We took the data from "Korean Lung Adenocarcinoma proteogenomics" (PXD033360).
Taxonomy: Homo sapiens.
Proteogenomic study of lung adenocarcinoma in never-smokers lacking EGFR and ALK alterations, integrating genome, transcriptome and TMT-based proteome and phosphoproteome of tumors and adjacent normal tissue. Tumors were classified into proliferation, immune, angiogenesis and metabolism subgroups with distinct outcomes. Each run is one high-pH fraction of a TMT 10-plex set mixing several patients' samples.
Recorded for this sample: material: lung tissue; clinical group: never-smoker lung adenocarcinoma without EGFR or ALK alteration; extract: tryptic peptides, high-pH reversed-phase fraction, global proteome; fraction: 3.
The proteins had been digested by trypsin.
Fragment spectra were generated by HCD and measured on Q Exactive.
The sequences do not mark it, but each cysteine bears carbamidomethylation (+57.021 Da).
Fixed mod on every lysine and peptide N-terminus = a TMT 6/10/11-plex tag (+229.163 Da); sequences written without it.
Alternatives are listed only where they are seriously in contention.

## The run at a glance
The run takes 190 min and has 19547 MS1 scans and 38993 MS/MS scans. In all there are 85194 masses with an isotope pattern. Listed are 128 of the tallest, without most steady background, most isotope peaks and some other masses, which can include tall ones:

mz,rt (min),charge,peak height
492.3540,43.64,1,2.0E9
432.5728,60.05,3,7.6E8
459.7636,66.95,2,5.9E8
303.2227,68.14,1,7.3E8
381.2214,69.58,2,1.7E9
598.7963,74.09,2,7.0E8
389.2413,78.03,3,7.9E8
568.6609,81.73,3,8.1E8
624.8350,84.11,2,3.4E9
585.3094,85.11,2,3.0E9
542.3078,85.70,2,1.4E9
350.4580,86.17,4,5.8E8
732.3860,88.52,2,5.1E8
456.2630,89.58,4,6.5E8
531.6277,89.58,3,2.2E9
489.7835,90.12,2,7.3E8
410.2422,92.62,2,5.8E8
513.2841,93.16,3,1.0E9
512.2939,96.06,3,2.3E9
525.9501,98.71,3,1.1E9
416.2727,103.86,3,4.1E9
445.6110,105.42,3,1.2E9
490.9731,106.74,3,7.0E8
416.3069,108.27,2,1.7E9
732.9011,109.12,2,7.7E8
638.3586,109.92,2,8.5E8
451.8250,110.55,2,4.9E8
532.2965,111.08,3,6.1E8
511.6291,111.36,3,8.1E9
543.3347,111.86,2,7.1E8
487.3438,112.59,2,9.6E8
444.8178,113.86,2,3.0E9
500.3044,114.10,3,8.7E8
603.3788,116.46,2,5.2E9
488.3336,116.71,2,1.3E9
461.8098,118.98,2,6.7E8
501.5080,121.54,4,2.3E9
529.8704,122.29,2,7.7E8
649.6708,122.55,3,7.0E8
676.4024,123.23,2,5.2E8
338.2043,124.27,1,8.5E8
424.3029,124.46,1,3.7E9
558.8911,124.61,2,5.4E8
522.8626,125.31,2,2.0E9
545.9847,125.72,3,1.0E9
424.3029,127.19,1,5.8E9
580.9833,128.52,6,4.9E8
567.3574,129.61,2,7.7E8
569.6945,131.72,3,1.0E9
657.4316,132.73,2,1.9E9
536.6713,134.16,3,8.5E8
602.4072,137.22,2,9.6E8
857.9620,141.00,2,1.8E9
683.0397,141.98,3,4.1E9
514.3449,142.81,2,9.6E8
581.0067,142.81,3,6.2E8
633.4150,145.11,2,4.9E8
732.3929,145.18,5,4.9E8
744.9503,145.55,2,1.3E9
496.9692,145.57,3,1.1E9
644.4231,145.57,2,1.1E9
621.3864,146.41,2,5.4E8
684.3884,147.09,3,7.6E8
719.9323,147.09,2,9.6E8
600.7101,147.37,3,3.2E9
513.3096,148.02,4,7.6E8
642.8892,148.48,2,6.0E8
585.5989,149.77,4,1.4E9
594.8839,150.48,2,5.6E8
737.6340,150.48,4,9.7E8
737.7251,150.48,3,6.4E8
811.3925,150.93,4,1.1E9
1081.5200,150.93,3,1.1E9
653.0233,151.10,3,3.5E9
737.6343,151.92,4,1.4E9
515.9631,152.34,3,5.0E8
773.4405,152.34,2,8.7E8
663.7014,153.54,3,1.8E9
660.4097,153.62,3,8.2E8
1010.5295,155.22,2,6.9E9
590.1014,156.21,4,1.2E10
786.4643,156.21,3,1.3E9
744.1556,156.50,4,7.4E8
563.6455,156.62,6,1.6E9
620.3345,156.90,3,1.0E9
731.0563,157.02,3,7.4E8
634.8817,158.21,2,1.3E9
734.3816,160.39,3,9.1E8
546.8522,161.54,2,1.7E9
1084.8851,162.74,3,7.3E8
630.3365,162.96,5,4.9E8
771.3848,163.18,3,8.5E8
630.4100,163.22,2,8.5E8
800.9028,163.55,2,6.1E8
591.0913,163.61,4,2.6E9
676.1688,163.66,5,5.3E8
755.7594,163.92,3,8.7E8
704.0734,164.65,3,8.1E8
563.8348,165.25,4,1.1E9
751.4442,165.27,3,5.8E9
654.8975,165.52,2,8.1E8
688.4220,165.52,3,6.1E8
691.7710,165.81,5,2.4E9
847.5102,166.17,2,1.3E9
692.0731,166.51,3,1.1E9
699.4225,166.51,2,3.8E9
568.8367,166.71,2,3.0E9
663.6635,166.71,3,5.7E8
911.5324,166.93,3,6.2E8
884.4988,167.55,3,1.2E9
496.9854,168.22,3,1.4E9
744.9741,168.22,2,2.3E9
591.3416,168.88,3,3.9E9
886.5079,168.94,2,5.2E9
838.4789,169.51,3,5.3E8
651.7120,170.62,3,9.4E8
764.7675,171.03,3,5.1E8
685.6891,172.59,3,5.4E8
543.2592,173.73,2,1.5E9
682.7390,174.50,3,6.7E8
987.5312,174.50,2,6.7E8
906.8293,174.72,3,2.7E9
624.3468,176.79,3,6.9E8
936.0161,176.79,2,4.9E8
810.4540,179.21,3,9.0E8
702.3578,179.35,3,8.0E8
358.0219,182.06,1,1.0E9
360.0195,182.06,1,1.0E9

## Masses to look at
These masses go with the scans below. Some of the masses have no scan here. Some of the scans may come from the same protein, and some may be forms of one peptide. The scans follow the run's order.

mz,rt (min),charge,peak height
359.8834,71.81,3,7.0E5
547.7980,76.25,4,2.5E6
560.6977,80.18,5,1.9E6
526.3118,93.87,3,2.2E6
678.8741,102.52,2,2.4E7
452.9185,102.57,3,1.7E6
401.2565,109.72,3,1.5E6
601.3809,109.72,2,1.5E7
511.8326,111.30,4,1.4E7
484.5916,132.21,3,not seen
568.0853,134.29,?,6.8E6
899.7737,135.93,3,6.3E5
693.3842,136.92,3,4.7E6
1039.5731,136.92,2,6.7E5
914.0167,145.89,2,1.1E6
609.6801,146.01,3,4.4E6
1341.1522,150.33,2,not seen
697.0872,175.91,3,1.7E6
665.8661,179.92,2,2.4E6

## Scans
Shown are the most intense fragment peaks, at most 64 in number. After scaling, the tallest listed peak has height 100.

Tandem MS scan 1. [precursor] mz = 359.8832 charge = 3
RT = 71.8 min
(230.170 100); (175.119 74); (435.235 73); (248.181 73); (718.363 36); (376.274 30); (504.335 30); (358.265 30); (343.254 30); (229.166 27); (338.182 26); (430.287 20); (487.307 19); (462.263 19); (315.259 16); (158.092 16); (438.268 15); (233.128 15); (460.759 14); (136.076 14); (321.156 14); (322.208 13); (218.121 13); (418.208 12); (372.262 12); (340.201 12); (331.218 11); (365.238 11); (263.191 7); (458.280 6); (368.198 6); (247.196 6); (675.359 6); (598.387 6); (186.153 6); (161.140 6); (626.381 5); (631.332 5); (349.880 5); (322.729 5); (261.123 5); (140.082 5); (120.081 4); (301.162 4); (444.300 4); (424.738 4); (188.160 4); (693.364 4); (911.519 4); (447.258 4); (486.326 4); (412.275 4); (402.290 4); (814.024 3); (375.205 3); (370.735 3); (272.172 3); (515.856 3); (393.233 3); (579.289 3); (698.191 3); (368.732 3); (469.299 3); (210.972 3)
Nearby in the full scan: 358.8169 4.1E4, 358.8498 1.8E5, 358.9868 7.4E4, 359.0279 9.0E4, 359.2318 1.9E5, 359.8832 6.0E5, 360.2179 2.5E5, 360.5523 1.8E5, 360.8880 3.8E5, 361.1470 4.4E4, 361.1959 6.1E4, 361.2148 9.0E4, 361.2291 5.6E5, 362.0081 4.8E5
Suggested sequence: LSGRPYR
Estimated confidence: 95%
Runners-up: none
What each peak is:
175.119,y1
338.182,y2
435.235,y3
218.121,y3++
368.198,y6++
343.254,b1
430.287,b2
487.307,b3
322.208,b4++
370.735,b5++
158.092,y1-NH3
321.156,y2-NH3
418.208,y3-NH3
631.332,y5-NH3
718.363,y6-NH3
412.275,b2-H2O
469.299,b3-H2O
626.381,b4-NH3
315.259,a1
402.290,a2
233.128,int. PY-CO
261.123,int. PY
301.162,int. SGR
136.076,imm. Y
230.170,tag ion

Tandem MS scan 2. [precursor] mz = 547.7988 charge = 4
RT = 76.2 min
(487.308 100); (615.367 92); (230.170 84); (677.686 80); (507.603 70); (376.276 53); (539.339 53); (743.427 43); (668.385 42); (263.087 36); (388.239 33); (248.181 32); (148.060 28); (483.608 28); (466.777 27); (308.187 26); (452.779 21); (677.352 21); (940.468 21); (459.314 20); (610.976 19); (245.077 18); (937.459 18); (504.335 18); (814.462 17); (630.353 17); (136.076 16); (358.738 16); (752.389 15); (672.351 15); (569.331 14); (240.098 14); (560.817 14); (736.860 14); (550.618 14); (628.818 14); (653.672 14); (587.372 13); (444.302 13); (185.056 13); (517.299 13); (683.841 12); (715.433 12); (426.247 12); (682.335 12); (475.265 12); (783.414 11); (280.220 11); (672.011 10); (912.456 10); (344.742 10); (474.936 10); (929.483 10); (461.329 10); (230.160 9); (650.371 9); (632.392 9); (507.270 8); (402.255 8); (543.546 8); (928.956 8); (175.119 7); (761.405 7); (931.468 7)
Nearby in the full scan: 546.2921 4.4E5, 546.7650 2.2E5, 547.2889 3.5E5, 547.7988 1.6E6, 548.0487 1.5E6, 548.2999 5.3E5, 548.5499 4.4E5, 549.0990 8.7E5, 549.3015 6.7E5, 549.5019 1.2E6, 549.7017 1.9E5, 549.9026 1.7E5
Suggested sequence: KESETSREDEYK
Estimated confidence: 99%
Runners-up: none
What each peak is:
376.276,y1
539.339,y2
668.385,y3
783.414,y4
912.456,y5
628.818,y8++
736.860,y10++
358.738,b2++
402.255,b3++
466.777,b4++
517.299,b5++
560.817,b6++
426.247,b7+++
507.603,b9+++
550.618,b10+++
650.371,y3-H2O
630.353,b7-NH3++
752.389,b9-NH3++
543.546,p-NH3++++
136.076,imm. Y
230.170,tag ion

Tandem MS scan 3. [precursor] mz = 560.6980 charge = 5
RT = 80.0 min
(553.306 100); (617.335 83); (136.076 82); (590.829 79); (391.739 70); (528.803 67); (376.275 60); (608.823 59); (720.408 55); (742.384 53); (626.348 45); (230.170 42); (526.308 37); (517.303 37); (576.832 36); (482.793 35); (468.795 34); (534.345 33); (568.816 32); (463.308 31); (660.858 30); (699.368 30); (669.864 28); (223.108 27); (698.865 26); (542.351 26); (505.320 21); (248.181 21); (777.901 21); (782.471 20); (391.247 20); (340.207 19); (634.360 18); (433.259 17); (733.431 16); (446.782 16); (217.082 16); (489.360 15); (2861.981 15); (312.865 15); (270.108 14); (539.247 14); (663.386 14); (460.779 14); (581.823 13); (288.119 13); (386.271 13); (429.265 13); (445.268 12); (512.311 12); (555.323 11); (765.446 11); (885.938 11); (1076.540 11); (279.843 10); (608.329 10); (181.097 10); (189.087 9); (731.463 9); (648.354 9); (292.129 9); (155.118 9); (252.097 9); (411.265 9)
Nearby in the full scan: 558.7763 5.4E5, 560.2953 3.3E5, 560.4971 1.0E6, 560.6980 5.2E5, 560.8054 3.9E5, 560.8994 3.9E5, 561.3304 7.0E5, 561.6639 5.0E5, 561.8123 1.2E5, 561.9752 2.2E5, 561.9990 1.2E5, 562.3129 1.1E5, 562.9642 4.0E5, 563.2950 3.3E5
Suggested sequence: RPPTM[+15.9949]TVSEASYQSERVEEK selected as M+1
Estimated confidence: 50%
Runners-up: RPPTTM[+15.9949]VSEASYQSERVEEK selected as M+1 (35%); none of these (15%)
What each peak is under the best match:
376.275,y1
505.320,y2
634.360,y3
733.431,y4
445.268,y5++
553.306,y7++
617.335,y8++
698.865,y9++
742.384,y10++
777.901,y11++
885.938,y13++
386.271,b1
608.329,y8-H2O++
608.823,y8-NH3++
270.108,int. SEA-H2O
288.119,int. SEA
136.076,imm. Y
230.170,tag ion
699.368,y9++ iso1

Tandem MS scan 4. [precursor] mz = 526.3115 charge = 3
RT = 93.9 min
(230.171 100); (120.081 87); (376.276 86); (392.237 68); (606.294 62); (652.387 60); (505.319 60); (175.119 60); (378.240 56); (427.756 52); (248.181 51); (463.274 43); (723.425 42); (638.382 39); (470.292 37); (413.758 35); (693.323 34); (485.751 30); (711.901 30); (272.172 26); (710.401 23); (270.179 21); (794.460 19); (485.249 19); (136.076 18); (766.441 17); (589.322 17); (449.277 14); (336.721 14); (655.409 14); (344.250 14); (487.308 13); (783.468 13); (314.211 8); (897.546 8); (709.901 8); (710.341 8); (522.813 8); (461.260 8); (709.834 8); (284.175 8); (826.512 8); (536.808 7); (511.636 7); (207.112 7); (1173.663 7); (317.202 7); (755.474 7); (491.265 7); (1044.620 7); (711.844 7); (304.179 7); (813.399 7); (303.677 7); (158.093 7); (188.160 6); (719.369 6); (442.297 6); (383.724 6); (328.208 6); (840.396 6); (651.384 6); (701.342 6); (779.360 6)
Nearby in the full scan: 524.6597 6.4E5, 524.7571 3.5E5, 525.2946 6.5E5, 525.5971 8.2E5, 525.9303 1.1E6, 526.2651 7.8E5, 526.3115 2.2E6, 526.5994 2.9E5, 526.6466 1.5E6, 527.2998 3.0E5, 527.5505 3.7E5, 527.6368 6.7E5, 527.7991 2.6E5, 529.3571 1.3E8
Suggested sequence: RTPAQAAFEK
Estimated confidence: 99%
Runners-up: none
What each peak is:
376.276,y1
505.319,y2
652.387,y3
723.425,y4
794.460,y5
655.409,b4
328.208,b4++
783.468,b5
392.237,b5++
427.756,b6++
463.274,b7++
536.808,b8++
487.308,y2-H2O
470.292,b2-NH3
284.175,b3-NH3++
638.382,b4-NH3
766.441,b5-NH3
383.724,b5-NH3++
755.474,a5
120.081,imm. F
230.171,tag ion

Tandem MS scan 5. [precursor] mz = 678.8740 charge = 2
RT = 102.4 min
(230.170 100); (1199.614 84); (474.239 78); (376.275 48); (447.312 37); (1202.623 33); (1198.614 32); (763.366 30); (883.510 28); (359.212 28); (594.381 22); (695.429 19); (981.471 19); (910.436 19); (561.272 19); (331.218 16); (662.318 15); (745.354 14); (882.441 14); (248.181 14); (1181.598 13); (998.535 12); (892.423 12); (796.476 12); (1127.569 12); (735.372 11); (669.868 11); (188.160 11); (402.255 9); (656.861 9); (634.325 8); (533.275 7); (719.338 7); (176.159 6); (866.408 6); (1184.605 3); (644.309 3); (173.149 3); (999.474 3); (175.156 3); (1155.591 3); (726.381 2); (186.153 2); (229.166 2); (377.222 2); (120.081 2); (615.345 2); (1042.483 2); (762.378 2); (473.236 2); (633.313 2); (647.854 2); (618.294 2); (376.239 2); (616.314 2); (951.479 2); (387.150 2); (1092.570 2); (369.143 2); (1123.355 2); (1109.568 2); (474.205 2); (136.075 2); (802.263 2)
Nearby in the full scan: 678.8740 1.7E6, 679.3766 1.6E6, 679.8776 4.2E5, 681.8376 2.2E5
Suggested sequence: EDSTTFAK
Estimated confidence: 99%
Runners-up: none
What each peak is:
376.275,y1
447.312,y2
594.381,y3
695.429,y4
796.476,y5
883.510,y6
998.535,y7
359.212,b1
474.239,b2
561.272,b3
662.318,b4
763.366,b5
910.436,b6
981.471,b7
644.309,b4-H2O
745.354,b5-H2O
892.423,b6-H2O
331.218,a1
533.275,a3
634.325,a4
735.372,a5
882.441,a6
669.868,p-H2O++
120.081,imm. F
230.170,tag ion

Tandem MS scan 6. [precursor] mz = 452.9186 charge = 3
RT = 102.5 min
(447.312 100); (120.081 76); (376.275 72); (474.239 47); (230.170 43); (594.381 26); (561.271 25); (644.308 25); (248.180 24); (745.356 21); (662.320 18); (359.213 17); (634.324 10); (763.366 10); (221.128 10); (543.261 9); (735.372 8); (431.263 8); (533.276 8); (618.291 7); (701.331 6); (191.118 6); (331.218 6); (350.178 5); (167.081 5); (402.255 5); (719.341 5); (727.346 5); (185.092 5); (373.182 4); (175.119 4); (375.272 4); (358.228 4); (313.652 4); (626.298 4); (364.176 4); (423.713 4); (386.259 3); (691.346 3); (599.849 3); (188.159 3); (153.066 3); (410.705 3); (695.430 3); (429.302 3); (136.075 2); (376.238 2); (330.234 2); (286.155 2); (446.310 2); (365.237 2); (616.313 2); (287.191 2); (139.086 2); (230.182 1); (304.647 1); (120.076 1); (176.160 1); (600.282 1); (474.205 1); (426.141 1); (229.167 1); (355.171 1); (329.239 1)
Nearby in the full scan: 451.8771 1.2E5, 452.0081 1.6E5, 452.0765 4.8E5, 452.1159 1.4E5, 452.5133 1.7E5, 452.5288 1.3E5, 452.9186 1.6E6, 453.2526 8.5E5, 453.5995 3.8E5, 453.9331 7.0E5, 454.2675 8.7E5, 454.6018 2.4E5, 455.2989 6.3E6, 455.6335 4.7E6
Same neutral mass as scan 5, at another charge and at about the same time. Recurring here: that scan's b2, b3, b4, b5, y1, y2, y3 and y4.
Suggested sequence: EDSTTFAK
Estimated confidence: 99%
Runners-up: none
What each peak is:
376.275,y1
447.312,y2
594.381,y3
695.430,y4
359.213,b1
474.239,b2
561.271,b3
662.320,b4
763.366,b5
429.302,y2-H2O
543.261,b3-H2O
644.308,b4-H2O
745.356,b5-H2O
331.218,a1
533.276,a3
634.324,a4
735.372,a5
120.081,imm. F
230.170,tag ion

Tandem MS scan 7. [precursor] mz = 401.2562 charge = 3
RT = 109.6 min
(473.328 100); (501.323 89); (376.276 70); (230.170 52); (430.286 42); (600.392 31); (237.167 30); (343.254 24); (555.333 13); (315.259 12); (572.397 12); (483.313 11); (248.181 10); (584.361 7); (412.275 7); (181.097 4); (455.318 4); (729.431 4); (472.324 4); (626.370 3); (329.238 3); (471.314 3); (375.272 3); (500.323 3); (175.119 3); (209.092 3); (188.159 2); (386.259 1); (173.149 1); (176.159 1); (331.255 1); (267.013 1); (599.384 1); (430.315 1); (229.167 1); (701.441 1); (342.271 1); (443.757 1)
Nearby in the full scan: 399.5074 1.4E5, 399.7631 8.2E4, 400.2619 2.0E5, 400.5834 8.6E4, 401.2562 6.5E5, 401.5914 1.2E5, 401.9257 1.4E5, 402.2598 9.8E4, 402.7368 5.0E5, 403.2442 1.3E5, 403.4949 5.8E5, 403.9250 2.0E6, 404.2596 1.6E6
Suggested sequence: ISAVEPK
Estimated confidence: 99%
Runners-up: none
What each peak is:
376.276,y1
473.328,y2
237.167,y2++
701.441,y4
343.254,b1
430.286,b2
501.323,b3
600.392,b4
729.431,b5
455.318,y2-H2O
584.361,y3-H2O
412.275,b2-H2O
483.313,b3-H2O
315.259,a1
572.397,a4
230.170,tag ion

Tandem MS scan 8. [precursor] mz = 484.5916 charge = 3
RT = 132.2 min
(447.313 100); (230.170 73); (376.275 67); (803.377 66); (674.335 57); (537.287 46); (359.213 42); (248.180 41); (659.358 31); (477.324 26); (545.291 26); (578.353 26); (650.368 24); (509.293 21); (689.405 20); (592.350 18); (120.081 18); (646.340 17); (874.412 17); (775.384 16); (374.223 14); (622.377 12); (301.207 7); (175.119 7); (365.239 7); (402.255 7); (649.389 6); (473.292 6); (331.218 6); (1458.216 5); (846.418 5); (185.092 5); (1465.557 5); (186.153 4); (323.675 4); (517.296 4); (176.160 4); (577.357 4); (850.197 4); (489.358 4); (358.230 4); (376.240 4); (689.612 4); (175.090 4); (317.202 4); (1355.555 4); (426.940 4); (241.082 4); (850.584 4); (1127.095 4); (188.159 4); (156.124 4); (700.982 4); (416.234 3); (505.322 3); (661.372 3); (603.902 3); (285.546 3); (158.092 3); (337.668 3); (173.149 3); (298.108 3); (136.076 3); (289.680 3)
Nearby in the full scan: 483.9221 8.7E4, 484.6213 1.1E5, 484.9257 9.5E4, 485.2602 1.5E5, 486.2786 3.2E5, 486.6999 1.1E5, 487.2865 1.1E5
Suggested sequence: EWEEAMAK
Estimated confidence: 99%
Runners-up: none
What each peak is:
376.275,y1
447.313,y2
578.353,y3
289.680,y3++
649.389,y4
359.213,b1
545.291,b2
674.335,b3
803.377,b4
874.412,b5
331.218,a1
517.296,a2
646.340,a3
775.384,a4
846.418,a5
230.170,tag ion

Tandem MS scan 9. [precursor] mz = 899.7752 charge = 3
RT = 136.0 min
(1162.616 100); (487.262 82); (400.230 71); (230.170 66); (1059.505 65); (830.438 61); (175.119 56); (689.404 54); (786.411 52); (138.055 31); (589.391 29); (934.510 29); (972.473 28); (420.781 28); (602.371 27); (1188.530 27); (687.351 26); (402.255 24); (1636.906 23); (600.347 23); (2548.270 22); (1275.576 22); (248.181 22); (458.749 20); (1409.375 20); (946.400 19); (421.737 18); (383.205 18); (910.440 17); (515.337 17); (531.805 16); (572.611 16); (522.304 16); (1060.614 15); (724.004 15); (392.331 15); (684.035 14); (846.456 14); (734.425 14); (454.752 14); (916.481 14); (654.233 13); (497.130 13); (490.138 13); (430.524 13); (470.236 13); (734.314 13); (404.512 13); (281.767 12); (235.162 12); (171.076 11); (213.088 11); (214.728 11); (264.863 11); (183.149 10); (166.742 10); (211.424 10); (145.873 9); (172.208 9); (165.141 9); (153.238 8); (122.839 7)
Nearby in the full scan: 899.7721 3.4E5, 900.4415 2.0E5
Suggested sequence: ATLSSTSGLDLM[+15.9949]SESGEGEISPQR
Estimated confidence: 99%
Runners-up: none
What each peak is:
175.119,y1
400.230,y3
487.262,y4
600.347,y5
786.411,y7
972.473,y9
1059.505,y10
1275.576,y12
402.255,b2
515.337,b3
602.371,b4
689.404,b5
934.510,b8
1162.616,b10
383.205,y3-NH3
470.236,y4-NH3
230.170,tag ion

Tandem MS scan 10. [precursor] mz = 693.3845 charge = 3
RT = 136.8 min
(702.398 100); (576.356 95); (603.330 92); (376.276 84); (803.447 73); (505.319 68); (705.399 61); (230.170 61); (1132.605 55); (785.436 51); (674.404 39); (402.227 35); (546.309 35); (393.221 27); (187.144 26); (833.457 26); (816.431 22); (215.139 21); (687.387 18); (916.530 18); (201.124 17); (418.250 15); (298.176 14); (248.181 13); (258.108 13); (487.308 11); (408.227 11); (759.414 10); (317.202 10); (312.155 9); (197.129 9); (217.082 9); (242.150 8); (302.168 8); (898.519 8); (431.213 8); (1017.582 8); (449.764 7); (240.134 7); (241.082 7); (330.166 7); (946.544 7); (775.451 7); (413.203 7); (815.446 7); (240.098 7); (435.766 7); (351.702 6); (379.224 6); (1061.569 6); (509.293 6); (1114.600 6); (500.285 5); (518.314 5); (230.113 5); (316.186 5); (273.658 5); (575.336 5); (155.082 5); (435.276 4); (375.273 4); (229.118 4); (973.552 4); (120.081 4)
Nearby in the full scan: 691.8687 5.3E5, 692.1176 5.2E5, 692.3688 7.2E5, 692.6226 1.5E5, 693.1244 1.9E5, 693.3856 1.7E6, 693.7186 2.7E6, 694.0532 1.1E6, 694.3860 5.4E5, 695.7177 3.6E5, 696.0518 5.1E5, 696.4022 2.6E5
Suggested sequence: STQGVTLTDLQEAEK
Estimated confidence: 99%
Runners-up: none
What each peak is:
376.276,y1
505.319,y2
576.356,y3
705.399,y4
833.457,y5
946.544,y6
1061.569,y7
317.202,b1
418.250,b2
546.309,b3
603.330,b4
702.398,b5
803.447,b6
916.530,b7
1017.582,b8
1132.605,b9
487.308,y2-H2O
815.446,y5-H2O
816.431,y5-NH3
408.227,y5-H2O++
785.436,b6-H2O
898.519,b7-H2O
1114.600,b9-H2O
518.314,a3
575.336,a4
674.404,a5
775.451,a6
687.387,p-H2O+++
187.144,int. TL-CO
197.129,int. TL-H2O
201.124,int. VT
215.139,int. TL
217.082,int. TD
229.118,int. DL
230.113,int. TQ
240.098,int. QE-H2O
242.150,int. LQ
258.108,int. QE
298.176,int. TLT-H2O
312.155,int. LTD-H2O
316.186,int. TLT
330.166,int. LTD
431.213,int. TLTD
230.170,tag ion

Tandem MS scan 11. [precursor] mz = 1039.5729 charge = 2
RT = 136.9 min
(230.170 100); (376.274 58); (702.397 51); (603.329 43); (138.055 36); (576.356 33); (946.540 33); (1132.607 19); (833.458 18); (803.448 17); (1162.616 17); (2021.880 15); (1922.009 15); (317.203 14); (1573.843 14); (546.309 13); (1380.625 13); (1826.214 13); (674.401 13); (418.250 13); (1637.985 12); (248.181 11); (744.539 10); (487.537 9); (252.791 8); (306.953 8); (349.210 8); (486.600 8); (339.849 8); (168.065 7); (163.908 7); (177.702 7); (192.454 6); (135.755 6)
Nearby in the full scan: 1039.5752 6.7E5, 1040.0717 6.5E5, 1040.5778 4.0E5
Same neutral mass as scan 10, in a different charge state and at about the same time. The peaks in common include scan 10's b4, b5, b6, b9, y1, y3, y5 and y6.
Suggested sequence: STQGVTLTDLQEAEK
Estimated confidence: 99%
Runners-up: none
What each peak is:
376.274,y1
576.356,y3
833.458,y5
946.540,y6
1162.616,y8
317.203,b1
418.250,b2
546.309,b3
603.329,b4
702.397,b5
803.448,b6
1132.607,b9
1573.843,b13
674.401,a5
230.170,tag ion

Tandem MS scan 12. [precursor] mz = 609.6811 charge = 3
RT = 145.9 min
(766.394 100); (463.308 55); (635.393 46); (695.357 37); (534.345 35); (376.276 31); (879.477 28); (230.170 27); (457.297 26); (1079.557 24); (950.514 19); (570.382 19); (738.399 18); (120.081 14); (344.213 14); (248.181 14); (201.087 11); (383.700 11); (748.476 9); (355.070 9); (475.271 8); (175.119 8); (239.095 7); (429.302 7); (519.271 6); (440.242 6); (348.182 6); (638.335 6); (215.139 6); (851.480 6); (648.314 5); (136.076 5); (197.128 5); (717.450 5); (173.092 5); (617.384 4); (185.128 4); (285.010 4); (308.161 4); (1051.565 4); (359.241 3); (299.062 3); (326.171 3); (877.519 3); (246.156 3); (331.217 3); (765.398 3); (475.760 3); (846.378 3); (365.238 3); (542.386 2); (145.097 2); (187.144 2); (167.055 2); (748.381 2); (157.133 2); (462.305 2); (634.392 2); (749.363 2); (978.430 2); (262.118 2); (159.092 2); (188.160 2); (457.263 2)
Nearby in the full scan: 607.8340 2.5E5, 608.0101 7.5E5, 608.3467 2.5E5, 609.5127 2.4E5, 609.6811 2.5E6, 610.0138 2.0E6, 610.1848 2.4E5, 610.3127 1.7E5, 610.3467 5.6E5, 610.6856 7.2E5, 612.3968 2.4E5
Suggested sequence: TGSYGALAEITASK
Estimated confidence: 99%
Runners-up: none
What each peak is:
376.276,y1
463.308,y2
534.345,y3
635.393,y4
748.476,y5
877.519,y6
331.217,b1
475.271,b3
638.335,b4
695.357,b5
766.394,b6
879.477,b7
950.514,b8
1079.557,b9
617.384,y4-H2O
457.263,b3-H2O
748.381,b6-H2O
738.399,a6
851.480,a7
1051.565,a9
145.097,int. TA-CO
157.133,int. AL-CO
173.092,int. TA
185.128,int. AL
187.144,int. IT-CO
197.128,int. IT-H2O
201.087,int. AE
215.139,int. IT
136.076,imm. Y
230.170,tag ion

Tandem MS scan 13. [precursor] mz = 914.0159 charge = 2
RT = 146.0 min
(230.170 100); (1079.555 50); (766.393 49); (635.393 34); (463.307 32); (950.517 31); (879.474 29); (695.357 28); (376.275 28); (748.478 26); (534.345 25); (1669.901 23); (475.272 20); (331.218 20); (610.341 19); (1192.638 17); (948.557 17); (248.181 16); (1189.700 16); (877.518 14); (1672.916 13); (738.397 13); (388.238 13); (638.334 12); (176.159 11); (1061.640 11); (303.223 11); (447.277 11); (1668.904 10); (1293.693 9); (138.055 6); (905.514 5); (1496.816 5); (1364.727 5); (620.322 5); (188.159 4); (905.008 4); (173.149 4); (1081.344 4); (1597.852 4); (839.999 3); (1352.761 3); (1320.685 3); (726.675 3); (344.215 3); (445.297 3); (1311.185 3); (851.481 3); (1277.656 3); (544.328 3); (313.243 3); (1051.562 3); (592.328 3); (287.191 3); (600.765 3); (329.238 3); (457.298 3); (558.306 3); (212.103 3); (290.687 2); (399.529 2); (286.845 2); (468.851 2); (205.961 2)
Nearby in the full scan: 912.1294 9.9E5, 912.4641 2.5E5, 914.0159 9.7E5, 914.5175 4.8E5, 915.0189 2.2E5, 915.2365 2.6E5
Same neutral mass as scan 12, at another charge and at about the same time. Recurring here: that scan's b8, b9, y1, y2, y3, y4, y5 and y6.
Suggested sequence: TGSYGALAEITASK
Estimated confidence: 99%
Runners-up: none
What each peak is:
376.275,y1
463.307,y2
534.345,y3
635.393,y4
748.478,y5
877.518,y6
948.557,y7
1061.640,y8
1189.700,y10
1352.761,y11
1496.816,y13
331.218,b1
388.238,b2
475.272,b3
638.334,b4
695.357,b5
766.393,b6
879.474,b7
950.517,b8
1079.555,b9
1192.638,b10
1293.693,b11
1364.727,b12
445.297,y2-H2O
620.322,b4-H2O
303.223,a1
447.277,a3
610.341,a4
738.397,a6
851.481,a7
1051.562,a9
905.008,p-H2O++
230.170,tag ion
905.514,p-H2O++ iso1

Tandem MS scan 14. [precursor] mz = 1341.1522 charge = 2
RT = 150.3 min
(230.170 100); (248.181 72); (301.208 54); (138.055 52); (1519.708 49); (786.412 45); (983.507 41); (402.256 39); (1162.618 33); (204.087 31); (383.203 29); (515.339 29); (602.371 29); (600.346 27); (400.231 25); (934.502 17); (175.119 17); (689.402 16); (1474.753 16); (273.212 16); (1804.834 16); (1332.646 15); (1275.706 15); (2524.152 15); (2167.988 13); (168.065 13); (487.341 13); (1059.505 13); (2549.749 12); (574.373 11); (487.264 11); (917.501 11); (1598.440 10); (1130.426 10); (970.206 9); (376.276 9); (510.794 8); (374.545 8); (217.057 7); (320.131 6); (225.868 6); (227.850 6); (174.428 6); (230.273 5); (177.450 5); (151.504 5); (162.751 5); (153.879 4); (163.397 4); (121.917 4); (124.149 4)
Compared with scan 9, the neutral mass is about 16.01 Da lighter. The peaks in common include that scan's b8, b10, y1, y3, y4, y5, y7 and y10.
Suggested sequence: ATLSSTSGLDLMSESGEGEISPQR
Estimated confidence: 90%
Runners-up: none
What each peak is:
175.119,y1
400.231,y3
487.264,y4
600.346,y5
786.412,y7
1059.505,y10
1519.708,y14
1804.834,y17
301.208,b1
402.256,b2
515.339,b3
602.371,b4
689.402,b5
934.502,b8
1162.618,b10
1275.706,b11
383.203,y3-NH3
273.212,a1
487.341,a3
574.373,a4
1332.646,p-NH3++
230.170,tag ion

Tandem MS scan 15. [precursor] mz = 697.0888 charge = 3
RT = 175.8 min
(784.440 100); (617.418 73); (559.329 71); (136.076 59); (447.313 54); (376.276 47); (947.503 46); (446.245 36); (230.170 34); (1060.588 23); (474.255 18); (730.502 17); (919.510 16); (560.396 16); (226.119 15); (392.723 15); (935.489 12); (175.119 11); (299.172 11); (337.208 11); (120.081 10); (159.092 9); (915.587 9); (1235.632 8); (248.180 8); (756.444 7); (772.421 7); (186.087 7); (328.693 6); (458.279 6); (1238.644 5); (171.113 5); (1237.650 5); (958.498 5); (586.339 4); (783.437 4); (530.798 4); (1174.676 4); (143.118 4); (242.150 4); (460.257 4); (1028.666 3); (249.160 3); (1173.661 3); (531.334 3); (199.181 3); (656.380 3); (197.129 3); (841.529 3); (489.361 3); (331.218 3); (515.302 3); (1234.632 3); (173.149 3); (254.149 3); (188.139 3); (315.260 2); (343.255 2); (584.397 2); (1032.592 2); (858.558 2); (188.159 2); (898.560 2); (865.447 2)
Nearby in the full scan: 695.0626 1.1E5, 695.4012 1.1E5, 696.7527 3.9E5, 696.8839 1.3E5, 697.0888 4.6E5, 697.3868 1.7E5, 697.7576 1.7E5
Suggested sequence: TDLPQYIIGQLGLAK selected as M+1
Estimated confidence: 99%
Runners-up: none
What each peak is:
376.276,y1
447.313,y2
560.396,y3
617.418,y4
730.502,y5
858.558,y6
915.587,y7
1028.666,y8
331.218,b1
446.245,b2
559.329,b3
656.380,b4
784.440,b5
947.503,b6
1060.588,b7
1173.661,b8
841.529,y6-NH3
898.560,y7-NH3
531.334,a3
756.444,a5
919.510,a6
1032.592,a7
143.118,int. IG-CO
171.113,int. IG
186.087,int. GQ
226.119,int. PQ
242.150,int. QL
299.172,int. IGQ
136.076,imm. Y
230.170,tag ion

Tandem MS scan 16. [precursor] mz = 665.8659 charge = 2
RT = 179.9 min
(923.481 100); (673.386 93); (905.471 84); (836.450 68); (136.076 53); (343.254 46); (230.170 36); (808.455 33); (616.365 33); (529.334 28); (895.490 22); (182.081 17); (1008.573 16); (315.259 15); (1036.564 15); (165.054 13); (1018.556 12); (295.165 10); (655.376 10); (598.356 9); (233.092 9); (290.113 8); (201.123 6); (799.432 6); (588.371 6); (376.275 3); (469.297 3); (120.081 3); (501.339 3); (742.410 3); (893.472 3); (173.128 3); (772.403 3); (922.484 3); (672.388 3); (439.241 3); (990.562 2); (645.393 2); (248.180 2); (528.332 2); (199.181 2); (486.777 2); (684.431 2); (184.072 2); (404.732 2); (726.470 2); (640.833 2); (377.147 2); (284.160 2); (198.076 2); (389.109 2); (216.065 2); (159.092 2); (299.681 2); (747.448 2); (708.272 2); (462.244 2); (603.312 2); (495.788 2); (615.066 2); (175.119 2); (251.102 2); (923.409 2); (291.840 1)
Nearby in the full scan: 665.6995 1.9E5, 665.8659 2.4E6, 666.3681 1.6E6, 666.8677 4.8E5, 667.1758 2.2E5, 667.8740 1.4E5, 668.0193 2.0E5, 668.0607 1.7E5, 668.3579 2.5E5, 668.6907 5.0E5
Suggested sequence: LWSGYSLLY
Estimated confidence: 99%
Runners-up: none
What each peak is:
182.081,y1
295.165,y2
343.254,b1
529.334,b2
616.365,b3
673.386,b4
836.450,b5
923.481,b6
1036.564,b7
598.356,b3-H2O
655.376,b4-H2O
905.471,b6-H2O
1018.556,b7-H2O
315.259,a1
501.339,a2
588.371,a3
645.393,a4
808.455,a5
895.490,a6
1008.573,a7
173.128,int. SL-CO
201.123,int. SL
233.092,int. YS-H2O
251.102,int. YS
136.076,imm. Y
159.092,imm. W
230.170,tag ion

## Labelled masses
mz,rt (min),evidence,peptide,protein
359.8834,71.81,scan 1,LSGRPYR,PHKA1 (or a close relative)
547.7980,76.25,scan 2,KESETSREDEYK,PPP1R12A
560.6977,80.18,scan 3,RPPTM[+15.9949]TVSEASYQSERVEEK selected as M+1 (uncertain),"LMO7, if the peptide is right"
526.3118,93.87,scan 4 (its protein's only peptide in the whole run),RTPAQAAFEK,FAM32A (rests on one peptide)
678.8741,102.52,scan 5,EDSTTFAK,LMO7
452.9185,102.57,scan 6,EDSTTFAK,LMO7
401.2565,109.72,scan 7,ISAVEPK,LMO7
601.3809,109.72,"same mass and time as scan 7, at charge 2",ISAVEPK,LMO7
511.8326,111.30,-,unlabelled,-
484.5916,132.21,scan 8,EWEEAMAK,LMO7
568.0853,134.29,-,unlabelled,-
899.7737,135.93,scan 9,ATLSSTSGLDLM[+15.9949]SESGEGEISPQR,LMO7
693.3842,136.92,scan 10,STQGVTLTDLQEAEK,PPP1R12A
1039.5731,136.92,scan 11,STQGVTLTDLQEAEK,PPP1R12A
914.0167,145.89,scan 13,TGSYGALAEITASK,PPP1R12A
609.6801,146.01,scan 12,TGSYGALAEITASK,PPP1R12A
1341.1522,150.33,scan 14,ATLSSTSGLDLMSESGEGEISPQR,LMO7
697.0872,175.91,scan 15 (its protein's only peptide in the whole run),TDLPQYIIGQLGLAK selected as M+1,MAST3 (rests on one peptide)
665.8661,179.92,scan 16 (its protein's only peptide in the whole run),LWSGYSLLY,COL4A2 (rests on one peptide)

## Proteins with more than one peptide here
- Scans 2, 10, 11, 12 and 13: 3 peptides of Protein phosphatase 1 regulatory subunit 12A (PPP1R12A, O14974). These scans cover residues 443-456, 695-709 and 744-755 of its 1030 residues.
- Scans 5, 6, 7, 8, 9 and 14: 4 peptides of LIM domain only protein 7 (LMO7, Q8WWI1). These scans cover residues 299-305, 845-852, 1006-1029 and 1103-1110 of its 1683 residues. Scan 3 may belong here too.